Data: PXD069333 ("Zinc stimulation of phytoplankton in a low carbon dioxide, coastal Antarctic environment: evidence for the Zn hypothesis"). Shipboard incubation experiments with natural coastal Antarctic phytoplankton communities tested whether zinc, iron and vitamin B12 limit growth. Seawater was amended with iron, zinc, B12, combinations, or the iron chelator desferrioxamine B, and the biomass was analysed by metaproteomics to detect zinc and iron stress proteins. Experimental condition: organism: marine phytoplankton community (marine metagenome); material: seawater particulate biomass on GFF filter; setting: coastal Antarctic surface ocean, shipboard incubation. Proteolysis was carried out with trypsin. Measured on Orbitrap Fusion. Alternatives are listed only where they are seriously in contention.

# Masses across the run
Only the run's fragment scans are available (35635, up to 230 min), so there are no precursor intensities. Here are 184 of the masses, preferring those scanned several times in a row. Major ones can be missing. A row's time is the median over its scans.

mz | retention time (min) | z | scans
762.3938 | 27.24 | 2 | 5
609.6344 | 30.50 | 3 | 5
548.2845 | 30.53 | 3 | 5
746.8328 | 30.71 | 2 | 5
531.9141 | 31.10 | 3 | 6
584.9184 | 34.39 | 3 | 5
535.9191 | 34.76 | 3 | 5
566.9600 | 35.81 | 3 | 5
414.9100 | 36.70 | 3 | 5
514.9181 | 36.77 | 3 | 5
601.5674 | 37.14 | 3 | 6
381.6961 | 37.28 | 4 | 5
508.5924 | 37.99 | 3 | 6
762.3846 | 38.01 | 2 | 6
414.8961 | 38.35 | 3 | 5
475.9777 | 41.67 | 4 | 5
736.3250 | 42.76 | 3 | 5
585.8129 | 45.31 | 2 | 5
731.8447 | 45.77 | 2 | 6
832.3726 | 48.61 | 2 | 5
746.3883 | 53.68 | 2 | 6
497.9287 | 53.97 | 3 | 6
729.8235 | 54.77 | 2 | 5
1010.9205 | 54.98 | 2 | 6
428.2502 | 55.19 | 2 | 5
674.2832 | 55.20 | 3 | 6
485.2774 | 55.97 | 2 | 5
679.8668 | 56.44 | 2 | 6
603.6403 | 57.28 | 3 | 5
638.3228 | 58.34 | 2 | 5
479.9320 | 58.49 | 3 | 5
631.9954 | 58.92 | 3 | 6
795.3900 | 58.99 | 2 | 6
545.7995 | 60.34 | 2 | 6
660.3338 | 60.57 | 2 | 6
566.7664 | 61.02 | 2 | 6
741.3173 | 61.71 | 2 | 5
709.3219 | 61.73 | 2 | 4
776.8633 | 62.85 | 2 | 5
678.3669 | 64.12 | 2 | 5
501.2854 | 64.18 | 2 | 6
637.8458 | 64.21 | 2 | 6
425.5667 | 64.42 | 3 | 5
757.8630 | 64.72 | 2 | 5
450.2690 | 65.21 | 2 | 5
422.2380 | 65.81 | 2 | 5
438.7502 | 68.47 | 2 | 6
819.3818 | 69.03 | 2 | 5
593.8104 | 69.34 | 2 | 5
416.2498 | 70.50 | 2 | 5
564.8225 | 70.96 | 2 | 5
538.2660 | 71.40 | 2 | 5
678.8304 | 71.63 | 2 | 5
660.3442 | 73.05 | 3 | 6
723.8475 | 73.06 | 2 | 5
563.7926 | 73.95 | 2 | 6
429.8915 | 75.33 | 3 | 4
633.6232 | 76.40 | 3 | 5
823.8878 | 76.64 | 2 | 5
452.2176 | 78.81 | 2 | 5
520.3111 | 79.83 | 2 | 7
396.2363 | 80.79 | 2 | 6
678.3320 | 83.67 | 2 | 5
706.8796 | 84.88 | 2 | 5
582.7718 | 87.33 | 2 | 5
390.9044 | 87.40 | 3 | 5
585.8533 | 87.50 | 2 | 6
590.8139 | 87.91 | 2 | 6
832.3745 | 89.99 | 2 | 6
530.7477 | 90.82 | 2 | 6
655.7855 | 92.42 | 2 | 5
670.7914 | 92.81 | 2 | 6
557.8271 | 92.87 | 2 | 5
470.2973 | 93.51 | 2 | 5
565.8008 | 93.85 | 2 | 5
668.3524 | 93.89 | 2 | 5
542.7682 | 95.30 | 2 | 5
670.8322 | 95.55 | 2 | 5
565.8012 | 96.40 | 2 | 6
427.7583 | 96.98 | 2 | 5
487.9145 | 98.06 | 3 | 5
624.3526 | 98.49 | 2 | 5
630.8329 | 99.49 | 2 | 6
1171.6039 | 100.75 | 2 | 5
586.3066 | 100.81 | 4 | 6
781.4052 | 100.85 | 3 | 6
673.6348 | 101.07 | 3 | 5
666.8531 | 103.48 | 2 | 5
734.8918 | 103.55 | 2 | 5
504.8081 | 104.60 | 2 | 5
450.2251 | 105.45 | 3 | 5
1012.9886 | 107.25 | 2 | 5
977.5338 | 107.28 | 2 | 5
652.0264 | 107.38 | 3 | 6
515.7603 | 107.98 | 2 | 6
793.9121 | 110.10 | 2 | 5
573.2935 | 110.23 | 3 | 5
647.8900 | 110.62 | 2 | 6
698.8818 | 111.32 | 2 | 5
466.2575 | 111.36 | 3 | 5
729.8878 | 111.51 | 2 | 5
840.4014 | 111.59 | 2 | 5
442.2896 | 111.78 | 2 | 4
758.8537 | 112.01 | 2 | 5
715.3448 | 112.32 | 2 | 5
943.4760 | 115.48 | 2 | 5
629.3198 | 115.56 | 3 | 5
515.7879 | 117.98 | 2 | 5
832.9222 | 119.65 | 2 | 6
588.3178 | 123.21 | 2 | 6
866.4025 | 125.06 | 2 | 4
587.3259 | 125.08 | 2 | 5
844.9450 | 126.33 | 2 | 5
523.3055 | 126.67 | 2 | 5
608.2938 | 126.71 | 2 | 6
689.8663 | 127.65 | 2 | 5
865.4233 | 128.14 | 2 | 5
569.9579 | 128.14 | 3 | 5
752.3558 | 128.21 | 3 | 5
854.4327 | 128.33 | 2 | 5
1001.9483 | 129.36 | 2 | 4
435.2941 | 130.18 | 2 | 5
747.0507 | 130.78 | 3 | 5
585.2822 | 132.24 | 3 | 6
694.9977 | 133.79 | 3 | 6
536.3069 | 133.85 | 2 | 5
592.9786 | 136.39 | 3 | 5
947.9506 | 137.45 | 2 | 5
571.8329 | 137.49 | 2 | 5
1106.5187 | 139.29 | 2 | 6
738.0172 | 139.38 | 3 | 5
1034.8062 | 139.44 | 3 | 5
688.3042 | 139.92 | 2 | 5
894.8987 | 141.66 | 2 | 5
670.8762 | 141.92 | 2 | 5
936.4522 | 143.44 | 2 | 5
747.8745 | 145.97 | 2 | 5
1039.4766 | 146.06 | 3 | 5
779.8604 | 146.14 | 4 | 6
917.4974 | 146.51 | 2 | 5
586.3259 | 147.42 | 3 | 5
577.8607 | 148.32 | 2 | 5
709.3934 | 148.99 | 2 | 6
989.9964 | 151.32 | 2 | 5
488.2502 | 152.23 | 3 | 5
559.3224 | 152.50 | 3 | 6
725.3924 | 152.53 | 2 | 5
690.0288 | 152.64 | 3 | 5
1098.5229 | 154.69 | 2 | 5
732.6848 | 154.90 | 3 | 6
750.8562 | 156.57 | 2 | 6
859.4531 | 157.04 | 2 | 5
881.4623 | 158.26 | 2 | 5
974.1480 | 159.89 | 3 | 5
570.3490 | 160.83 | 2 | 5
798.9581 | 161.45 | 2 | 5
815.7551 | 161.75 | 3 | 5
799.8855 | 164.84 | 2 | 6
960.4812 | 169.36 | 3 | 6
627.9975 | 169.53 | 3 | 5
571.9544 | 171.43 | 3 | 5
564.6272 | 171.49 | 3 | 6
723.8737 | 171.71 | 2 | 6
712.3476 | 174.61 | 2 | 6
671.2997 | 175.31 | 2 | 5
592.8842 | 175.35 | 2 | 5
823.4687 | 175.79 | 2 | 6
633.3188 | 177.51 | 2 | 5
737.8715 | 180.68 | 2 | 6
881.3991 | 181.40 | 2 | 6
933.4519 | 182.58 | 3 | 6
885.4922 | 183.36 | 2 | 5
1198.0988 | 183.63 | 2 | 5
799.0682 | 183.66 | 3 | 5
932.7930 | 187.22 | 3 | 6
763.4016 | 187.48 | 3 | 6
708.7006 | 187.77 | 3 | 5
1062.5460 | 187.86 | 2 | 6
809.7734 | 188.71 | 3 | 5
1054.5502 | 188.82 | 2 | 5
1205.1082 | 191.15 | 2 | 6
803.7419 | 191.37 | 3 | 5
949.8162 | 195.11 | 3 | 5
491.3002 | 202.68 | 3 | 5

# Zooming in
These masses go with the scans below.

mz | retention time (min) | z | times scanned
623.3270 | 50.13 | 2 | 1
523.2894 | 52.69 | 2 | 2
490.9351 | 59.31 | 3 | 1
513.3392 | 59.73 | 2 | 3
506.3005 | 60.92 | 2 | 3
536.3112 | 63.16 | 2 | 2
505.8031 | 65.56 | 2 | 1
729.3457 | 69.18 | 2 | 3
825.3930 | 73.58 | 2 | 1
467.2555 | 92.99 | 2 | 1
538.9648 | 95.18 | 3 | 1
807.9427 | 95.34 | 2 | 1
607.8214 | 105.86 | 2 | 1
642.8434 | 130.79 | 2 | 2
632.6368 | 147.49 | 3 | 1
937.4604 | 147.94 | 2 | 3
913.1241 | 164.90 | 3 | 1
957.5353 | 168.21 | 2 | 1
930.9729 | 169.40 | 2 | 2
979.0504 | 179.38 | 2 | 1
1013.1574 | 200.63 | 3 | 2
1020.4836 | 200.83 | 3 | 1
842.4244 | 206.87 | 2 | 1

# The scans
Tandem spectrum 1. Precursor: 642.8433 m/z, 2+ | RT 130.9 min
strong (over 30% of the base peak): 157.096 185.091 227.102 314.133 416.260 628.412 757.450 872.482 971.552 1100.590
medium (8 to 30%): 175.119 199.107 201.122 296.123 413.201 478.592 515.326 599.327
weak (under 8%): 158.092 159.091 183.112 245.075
Explained peaks:
* 157.10 = a2
* 158.09 = y1-NH3
* 175.12 = y1
* 185.09 = b2
* 199.11 = internal PE-CO
* 227.10 = internal PE
* 245.08 = internal DE
* 296.12 = b3-H2O
* 314.13 = b3
* 413.20 = b4
* 416.26 = y4
* 515.33 = y5
* 599.33 = y11++
* 628.41 = y6
* 757.45 = y7
* 872.48 = y8
* 971.55 = y9
* 1100.59 = y10
Top hit: SPEVDELVGLAR, 99%

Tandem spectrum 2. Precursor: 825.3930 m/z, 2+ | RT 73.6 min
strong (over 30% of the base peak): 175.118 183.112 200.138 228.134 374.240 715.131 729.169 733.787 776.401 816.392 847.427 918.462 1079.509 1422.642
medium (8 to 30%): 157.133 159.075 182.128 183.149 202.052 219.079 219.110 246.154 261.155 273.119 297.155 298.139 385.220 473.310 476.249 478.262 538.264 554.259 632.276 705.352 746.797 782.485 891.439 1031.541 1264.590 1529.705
Explained peaks:
* 159.08 = internal SA
* 200.14 = a2
* 228.13 = b2
* 261.16 = y2
* 273.12 = internal SAN
* 297.16 = b3-H2O
* 298.14 = b3-NH3
* 374.24 = y3
* 473.31 = y4
* 554.26 = b6-NH3
* 776.40 = y7
* 816.39 = parent-H2O++
* 891.44 = y8
* 1079.51 = y10
* 1264.59 = y12
* 1422.64 = y14
Top hit: QVSANAGMDSTDVLNK, 99%

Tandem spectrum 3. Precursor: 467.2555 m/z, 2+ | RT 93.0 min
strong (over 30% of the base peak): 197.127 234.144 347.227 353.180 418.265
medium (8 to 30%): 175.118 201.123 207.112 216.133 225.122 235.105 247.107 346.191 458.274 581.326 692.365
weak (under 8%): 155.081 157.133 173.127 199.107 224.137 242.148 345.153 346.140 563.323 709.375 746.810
Explained peaks:
* 197.13 = a2
* 201.12 = y4-NH3++
* 207.11 = b2-H2O
* 216.13 = y2-H2O
* 225.12 = b2
* 234.14 = y2
* 235.11 = internal YA
* 242.15 = internal IQ
* 346.19 = y6-H2O++
* 347.23 = y3
* 353.18 = b3
* 418.27 = y4
* 581.33 = y5
* 692.37 = y6-NH3
Top hit: [Gln->pyro-Glu]-QIQYAISK, 99%

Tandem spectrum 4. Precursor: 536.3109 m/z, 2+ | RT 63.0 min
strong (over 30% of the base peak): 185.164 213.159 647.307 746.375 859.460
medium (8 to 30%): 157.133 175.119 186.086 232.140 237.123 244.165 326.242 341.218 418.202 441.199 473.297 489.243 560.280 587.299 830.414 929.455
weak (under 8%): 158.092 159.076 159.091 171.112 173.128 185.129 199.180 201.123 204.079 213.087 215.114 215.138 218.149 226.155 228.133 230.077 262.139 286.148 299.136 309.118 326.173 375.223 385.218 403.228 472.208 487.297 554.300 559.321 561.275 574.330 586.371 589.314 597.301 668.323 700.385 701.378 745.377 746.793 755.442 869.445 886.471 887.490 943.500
Explained peaks:
* 158.09 = y1-NH3
* 159.08 = internal SA
* 175.12 = y1
* 185.16 = a2
* 213.16 = b2
* 215.11 = y2-NH3
* 232.14 = y2
* 326.24 = b3
* 418.20 = y4
* 489.24 = y5
* 560.28 = y6
* 647.31 = y7
* 746.38 = y8
* 859.46 = y9
Top hit: IVIVSAAGEGR, 99%

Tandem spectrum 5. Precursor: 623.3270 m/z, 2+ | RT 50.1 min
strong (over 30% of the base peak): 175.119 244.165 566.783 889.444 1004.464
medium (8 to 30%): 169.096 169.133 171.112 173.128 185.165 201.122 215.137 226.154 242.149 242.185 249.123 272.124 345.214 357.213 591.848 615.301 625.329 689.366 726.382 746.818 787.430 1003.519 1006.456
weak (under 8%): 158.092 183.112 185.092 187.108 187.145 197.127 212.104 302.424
Explained peaks:
* 158.09 = y1-NH3
* 169.10 = internal SV-H2O
* 173.13 = internal VT-CO
* 175.12 = y1
* 183.11 = internal VT-H2O
* 187.11 = internal SV
* 201.12 = internal VT
* 242.19 = b2
* 357.21 = b3
* 566.78 = y9++
* 625.33 = y5
* 726.38 = y6
* 889.44 = y7
* 1004.46 = y8
Top hit: LKDYTYSVTR, 95%

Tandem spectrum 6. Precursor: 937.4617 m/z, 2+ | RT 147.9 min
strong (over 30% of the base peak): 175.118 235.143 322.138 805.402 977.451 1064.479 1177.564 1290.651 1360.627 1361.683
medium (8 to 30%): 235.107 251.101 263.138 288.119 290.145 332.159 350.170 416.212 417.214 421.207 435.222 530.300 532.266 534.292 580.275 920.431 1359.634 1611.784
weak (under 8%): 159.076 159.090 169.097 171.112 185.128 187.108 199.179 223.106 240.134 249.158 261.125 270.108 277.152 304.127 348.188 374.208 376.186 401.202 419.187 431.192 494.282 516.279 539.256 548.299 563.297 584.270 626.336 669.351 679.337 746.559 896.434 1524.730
Explained peaks:
* 169.10 = internal VS-H2O
* 175.12 = y1
* 185.13 = internal AL
* 187.11 = internal VS
* 223.11 = internal SY-CO
* 235.11 = internal YA
* 235.14 = a2
* 251.10 = internal SY
* 263.14 = b2
* 290.15 = y2
* 304.13 = internal SYA-H2O
* 322.14 = internal SYA
* 332.16 = b3-H2O
* 348.19 = internal YAL
* 350.17 = b3
* 419.19 = y3
* 421.21 = internal VSYA
* 435.22 = internal SYAL
* 532.27 = y4
* 584.27 = b5
* 679.34 = b6-H2O
* 805.40 = y7
* 920.43 = y8
* 977.45 = y9
* 1064.48 = y10
* 1177.56 = y11
* 1290.65 = y12
* 1361.68 = y13
* 1611.78 = y15
Top hit: YVSYALLSGDSSVLEDR, 99%

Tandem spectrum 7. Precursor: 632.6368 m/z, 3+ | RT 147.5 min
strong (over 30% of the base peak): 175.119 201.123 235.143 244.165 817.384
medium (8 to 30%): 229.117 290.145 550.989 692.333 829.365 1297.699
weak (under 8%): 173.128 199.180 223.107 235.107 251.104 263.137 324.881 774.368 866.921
Explained peaks:
* 173.13 = internal LS-CO
* 175.12 = y1
* 201.12 = internal LS
* 223.11 = internal SY-CO
* 235.11 = internal YA
* 235.14 = a2
* 251.10 = internal SY
* 263.14 = b2
* 290.15 = y2
* 692.33 = y13++
* 817.38 = y15++
* 866.92 = y16++
Top hit: YVSYALLSGDSSVLEDR + a sodium ion in place of a proton (+21.982 Da) (site open), 35%

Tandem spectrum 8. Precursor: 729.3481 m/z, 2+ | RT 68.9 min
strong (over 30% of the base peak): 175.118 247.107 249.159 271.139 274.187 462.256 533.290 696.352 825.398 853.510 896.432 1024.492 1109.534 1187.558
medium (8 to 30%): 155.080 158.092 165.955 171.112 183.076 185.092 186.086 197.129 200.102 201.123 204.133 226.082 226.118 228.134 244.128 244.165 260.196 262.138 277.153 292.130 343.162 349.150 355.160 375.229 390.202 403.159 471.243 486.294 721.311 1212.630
Explained peaks: nothing assigned
Top hit: no confident match

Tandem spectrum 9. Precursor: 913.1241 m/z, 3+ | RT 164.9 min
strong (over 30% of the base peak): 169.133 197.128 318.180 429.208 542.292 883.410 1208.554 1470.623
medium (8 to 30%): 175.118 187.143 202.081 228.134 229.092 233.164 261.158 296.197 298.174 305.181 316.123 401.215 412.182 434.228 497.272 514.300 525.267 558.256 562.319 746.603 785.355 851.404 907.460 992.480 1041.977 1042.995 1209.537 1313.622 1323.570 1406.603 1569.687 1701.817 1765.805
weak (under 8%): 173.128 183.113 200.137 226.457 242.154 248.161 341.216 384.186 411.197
Explained peaks:
* 169.13 = internal PV-CO
* 173.13 = a2
* 183.11 = b2-H2O
* 197.13 = internal PV
* 200.14 = internal NL-CO
* 202.08 = internal SN
* 228.13 = internal NL
* 229.09 = internal NN
* 233.16 = internal IF-CO
* 248.16 = y2
* 261.16 = internal IF
* 296.20 = internal PVV
* 305.18 = y3
* 316.12 = internal SNN
* 318.18 = internal IFG
* 341.22 = internal NLI
* 401.22 = a4
* 411.20 = b4-H2O
* 412.18 = b4-NH3
* 429.21 = b4
* 434.23 = y4
* 514.30 = a5
* 525.27 = b5-NH3
* 542.29 = b5
* 558.26 = internal PVVM[Oxidation]D
* 562.32 = y5
* 785.36 = y14++
* 851.40 = y16-CH4SO++
* 883.41 = y16++
* 907.46 = parent-NH3+++
* 992.48 = y9
* 1208.55 = y11
* 1323.57 = y12
* 1470.62 = y13
* 1569.69 = y14
* 1701.82 = y16-CH4SO
* 1765.81 = y16
Top hit: LSNNLIFGLPVVM[Oxidation]DTDDDSIKEGTK, 99%

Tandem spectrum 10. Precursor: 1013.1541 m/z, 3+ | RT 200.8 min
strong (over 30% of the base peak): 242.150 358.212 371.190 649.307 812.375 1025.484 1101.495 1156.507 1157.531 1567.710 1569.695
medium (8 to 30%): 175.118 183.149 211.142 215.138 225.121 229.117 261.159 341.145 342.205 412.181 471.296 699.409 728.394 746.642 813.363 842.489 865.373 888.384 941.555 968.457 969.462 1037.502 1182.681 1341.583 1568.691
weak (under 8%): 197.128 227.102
Explained peaks:
* 175.12 = y1
* 183.15 = internal PI-CO
* 211.14 = internal PI
* 225.12 = b2-NH3
* 227.10 = internal EP
* 229.12 = internal VE
* 242.15 = b2
* 261.16 = internal IF
* 341.15 = internal PEN
* 358.21 = internal PIF
* 371.19 = b3
* 412.18 = internal PENA
* 471.30 = internal PIFL
* 649.31 = y5
* 699.41 = internal PIFLVE
* 728.39 = b6
* 812.38 = y6
* 968.46 = y8
* 1025.48 = y9
* 1156.51 = y10
* 1182.68 = b10
* 1341.58 = y12
* 1567.71 = y14
Top hit: LQEPIFLVEIQC[Carbamidomethyl]PENAMGGVYSC[Carbamidomethyl]LNR, 90%

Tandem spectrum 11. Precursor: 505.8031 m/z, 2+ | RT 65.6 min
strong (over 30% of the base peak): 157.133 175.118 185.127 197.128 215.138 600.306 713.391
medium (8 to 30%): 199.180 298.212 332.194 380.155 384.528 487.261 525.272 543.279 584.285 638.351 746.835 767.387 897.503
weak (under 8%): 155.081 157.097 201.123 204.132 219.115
Explained peaks:
* 155.08 = internal GP
* 157.13 = a2
* 185.13 = b2
* 204.13 = y2
* 298.21 = b3
* 332.19 = y4
* 543.28 = y6
* 600.31 = y7
* 713.39 = y8
* 897.50 = y10
Top hit: IALIGPNGAGK, 95%

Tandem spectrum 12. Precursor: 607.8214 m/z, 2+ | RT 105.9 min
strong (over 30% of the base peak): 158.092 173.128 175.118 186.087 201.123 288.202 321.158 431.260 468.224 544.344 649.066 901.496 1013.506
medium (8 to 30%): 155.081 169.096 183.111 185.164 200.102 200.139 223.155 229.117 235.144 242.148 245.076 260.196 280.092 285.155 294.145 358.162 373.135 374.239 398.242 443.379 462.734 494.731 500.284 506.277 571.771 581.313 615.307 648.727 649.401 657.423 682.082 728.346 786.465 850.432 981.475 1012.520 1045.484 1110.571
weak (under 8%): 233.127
Explained peaks: nothing assigned
Top hit: unidentified

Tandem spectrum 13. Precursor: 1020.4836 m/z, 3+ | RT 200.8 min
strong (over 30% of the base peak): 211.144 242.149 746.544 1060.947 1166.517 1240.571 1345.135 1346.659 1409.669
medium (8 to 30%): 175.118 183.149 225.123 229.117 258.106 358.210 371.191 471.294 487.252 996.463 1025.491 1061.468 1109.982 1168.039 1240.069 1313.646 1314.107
Explained peaks:
* 175.12 = y1
* 183.15 = internal PI-CO
* 211.14 = internal PI
* 225.12 = b2-NH3
* 242.15 = b2
* 258.11 = internal QE
* 358.21 = internal PIF
* 371.19 = b3
* 471.29 = internal PIFL
* 487.25 = internal EPIF
* 1025.49 = y9
* 1109.98 = y19++
* 1166.52 = y20++
* 1240.07 = y21++
* 1240.57 = y21++ 13C
* 1345.14 = y23++
* 1409.67 = y24++
Top hit: LQEPIFLVEIQC[Carbamidomethyl]PENAMGGVYSC[Carbamidomethyl]LNR, carrying a sodium ion in place of a proton (+21.982 Da) at an undetermined site, 40%

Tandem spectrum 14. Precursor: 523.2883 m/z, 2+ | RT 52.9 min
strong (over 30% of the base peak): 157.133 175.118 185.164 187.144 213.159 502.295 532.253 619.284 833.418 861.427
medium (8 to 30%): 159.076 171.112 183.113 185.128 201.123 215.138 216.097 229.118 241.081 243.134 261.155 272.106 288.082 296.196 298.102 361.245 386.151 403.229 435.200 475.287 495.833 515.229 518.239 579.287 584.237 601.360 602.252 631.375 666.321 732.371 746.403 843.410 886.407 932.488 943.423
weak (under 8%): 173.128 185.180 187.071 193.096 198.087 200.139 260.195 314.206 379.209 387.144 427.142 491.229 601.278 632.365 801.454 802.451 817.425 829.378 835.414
Explained peaks:
* 185.16 = a2
* 213.16 = b2
* 261.16 = y3
* 296.20 = b3-H2O
* 314.21 = b3
* 386.15 = internal C[Propionamide]PGG
* 515.23 = y5-NH3
* 532.25 = y5
* 732.37 = y7
* 833.42 = y8
* 932.49 = y9
Top hit: IVTSLC[Propionamide]PGGK, 45%; or IVTLSC[Propionamide]PGGK, 25%

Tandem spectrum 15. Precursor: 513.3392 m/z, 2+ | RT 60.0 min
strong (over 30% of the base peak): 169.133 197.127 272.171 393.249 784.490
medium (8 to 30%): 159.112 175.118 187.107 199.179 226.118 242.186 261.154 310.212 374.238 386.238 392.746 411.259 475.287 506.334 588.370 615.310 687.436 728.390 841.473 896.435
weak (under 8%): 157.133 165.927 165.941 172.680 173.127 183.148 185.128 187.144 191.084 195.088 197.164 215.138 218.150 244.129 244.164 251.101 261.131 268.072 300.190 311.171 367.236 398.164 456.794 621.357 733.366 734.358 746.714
Explained peaks:
* 242.19 = b2
* 244.13 = y2-NH3
* 261.15 = y2
* 310.21 = internal PVI
* 374.24 = y3
* 392.75 = y7++
* 411.26 = internal PVIT
* 456.79 = y8++
* 475.29 = y4
* 588.37 = y5
* 687.44 = y6
* 784.49 = y7
Top hit: IKPVITINK, 98%

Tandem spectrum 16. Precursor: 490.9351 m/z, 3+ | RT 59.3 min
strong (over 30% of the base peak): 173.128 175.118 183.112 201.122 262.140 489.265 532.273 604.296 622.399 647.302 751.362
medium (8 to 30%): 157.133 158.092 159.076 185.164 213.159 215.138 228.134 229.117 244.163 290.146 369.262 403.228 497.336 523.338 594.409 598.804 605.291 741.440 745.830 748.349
Explained peaks:
* 158.09 = y1-NH3
* 175.12 = y1
* 185.16 = a2
* 213.16 = b2
* 290.15 = y2
* 369.26 = b3
* 403.23 = y3
* 523.34 = b5
* 532.27 = y4
* 594.41 = a6
* 622.40 = b6
* 647.30 = y5
* 748.35 = y6
Top hit: VIRPGVTTDEIDR, 99%

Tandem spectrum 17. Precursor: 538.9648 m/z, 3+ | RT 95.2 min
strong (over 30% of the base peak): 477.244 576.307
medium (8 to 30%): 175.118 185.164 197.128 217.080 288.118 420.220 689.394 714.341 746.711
Explained peaks:
* 175.12 = y1
* 420.22 = y4
* 477.24 = y5
* 576.31 = y6
* 689.39 = y7
* 714.34 = b6
Top hit: KNQVDELVLVGGSTR, 45%; or KNQVDEIVLVGGSTR, 45%

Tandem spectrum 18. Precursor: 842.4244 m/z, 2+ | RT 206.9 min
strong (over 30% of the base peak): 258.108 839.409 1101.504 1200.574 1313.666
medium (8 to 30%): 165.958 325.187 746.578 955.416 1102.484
Explained peaks:
* 258.11 = b3
* 839.41 = y7
* 1101.50 = y9
* 1200.57 = y10
* 1313.67 = y11
Top hit: EGALLVFDEVMTGFR, 90%

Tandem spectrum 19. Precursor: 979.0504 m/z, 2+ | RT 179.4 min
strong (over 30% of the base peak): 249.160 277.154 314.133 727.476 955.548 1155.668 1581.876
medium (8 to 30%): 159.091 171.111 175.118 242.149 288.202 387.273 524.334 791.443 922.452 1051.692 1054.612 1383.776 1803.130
Explained peaks:
* 175.12 = y1
* 249.16 = a2
* 277.15 = b2
* 288.20 = y2
* 314.13 = internal PTD
* 387.27 = y3
* 524.33 = y4
* 791.44 = y14++
* 955.55 = y8
* 1054.61 = y9
* 1155.67 = y10
* 1383.78 = y12
* 1581.88 = y14
Top hit: YLVPTDLTVGQFVHVIR, 99%

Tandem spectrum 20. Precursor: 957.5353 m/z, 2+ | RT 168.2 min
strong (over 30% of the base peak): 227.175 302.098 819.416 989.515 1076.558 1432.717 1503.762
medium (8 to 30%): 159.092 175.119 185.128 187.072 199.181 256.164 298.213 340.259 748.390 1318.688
Explained peaks:
* 185.13 = internal LA
* 187.07 = internal EG
* 199.18 = a2
* 227.18 = b2
* 256.16 = internal LAA
* 298.21 = internal LLA
* 340.26 = b3
* 748.39 = y8
* 819.42 = y9
* 989.52 = y11
* 1076.56 = y12
* 1318.69 = y14
* 1432.72 = y15
* 1503.76 = y16
Top hit: LLLAANELSGLASSGAEGLK, 90%

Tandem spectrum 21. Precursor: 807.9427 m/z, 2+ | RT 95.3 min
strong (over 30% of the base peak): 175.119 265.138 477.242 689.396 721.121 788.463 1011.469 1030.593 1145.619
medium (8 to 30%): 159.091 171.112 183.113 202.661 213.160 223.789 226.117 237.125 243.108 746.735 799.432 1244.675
Explained peaks:
* 175.12 = y1
* 213.16 = internal LV
* 226.12 = b2-NH3
* 243.11 = internal NQ
* 477.24 = y5
* 689.40 = y7
* 788.46 = y8
* 799.43 = parent-NH3++
* 1030.59 = y10
* 1145.62 = y11
* 1244.68 = y12
Top hit: KNQVDELVLVGGSTR, 50%; or KNQVDEIVLVGGSTR, 50%

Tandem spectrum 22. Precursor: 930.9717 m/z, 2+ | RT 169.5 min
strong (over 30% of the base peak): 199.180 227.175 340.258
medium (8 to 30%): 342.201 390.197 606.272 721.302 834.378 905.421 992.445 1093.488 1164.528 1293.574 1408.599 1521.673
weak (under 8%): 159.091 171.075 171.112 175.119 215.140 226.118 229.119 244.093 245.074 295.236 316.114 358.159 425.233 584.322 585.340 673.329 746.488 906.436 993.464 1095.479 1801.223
Explained peaks:
* 199.18 = a2
* 227.18 = b2
* 229.12 = internal LD
* 244.09 = internal NE
* 245.07 = internal DE
* 316.11 = internal DEA
* 340.26 = b3
* 342.20 = internal LLD
* 358.16 = internal LDE
* 606.27 = y5
* 721.30 = y6
* 834.38 = y7
* 905.42 = y8
* 992.45 = y9
* 1093.49 = y10
* 1164.53 = y11
* 1293.57 = y12
* 1408.60 = y13
* 1521.67 = y14
Top hit: ILLLDEATSALDNESEK, 55%; or ILLLDEATSALDSENEK, 35%

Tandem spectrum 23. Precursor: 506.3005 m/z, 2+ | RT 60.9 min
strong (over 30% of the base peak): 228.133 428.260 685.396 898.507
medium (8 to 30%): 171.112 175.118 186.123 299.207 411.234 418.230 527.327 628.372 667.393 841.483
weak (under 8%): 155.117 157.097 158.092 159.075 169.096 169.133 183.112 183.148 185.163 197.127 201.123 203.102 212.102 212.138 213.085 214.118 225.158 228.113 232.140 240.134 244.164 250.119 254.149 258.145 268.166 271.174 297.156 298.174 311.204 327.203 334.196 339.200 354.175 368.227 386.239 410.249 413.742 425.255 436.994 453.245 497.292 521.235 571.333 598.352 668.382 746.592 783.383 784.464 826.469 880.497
Explained peaks:
* 157.10 = internal GV
* 158.09 = y1-NH3
* 159.08 = internal GT
* 169.13 = internal VP-CO
* 171.11 = b2
* 175.12 = y1
* 183.11 = internal TV-H2O
* 197.13 = internal VP
* 201.12 = internal TV
* 214.12 = internal GGV
* 228.13 = b3
* 232.14 = y2
* 240.13 = internal VGT-H2O
* 254.15 = internal PVG
* 258.15 = internal VGT
* 298.17 = internal TVP
* 299.21 = a4
* 327.20 = b4
* 334.20 = y7-H2O++
* 410.25 = y4-H2O
* 411.23 = y4-NH3
* 428.26 = y4
* 497.29 = parent-H2O++
* 527.33 = y5
* 628.37 = y6
* 685.40 = y7
* 784.46 = y8
* 841.48 = y9
* 880.50 = y10-H2O
* 898.51 = y10
Top hit: IGGVGTVPVGR, 75%

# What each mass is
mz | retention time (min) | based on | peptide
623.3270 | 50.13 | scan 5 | LKDYTYSVTR
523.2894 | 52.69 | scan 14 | IVTSLC[Propionamide]PGGK (only a guess)
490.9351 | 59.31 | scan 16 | VIRPGVTTDEIDR
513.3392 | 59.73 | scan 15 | IKPVITINK
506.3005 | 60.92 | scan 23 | IGGVGTVPVGR (uncertain)
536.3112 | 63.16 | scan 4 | IVIVSAAGEGR
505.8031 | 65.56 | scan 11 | IALIGPNGAGK
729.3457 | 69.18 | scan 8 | no label
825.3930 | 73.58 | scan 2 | QVSANAGMDSTDVLNK
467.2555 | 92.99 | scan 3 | [Gln->pyro-Glu]-QIQYAISK
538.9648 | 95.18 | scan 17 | KNQVDELVLVGGSTR (I or L uncertain)
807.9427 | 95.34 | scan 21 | KNQVDELVLVGGSTR (I or L uncertain)
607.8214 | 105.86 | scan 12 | no label
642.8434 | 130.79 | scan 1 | SPEVDELVGLAR
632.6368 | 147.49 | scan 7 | YVSYALLSGDSSVLEDR with a sodium ion in place of a proton (+21.982 Da) (unlocalised) (only a guess)
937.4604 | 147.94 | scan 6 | YVSYALLSGDSSVLEDR
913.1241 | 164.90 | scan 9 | LSNNLIFGLPVVM[Oxidation]DTDDDSIKEGTK
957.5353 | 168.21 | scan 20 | LLLAANELSGLASSGAEGLK
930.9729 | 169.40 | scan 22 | ILLLDEATSALDNESEK (uncertain)
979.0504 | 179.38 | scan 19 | YLVPTDLTVGQFVHVIR
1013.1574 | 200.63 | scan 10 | LQEPIFLVEIQC[Carbamidomethyl]PENAMGGVYSC[Carbamidomethyl]LNR
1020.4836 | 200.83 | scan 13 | LQEPIFLVEIQC[Carbamidomethyl]PENAMGGVYSC[Carbamidomethyl]LNR, carrying a sodium ion in place of a proton (+21.982 Da) at an undetermined site (only a guess)
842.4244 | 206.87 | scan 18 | EGALLVFDEVMTGFR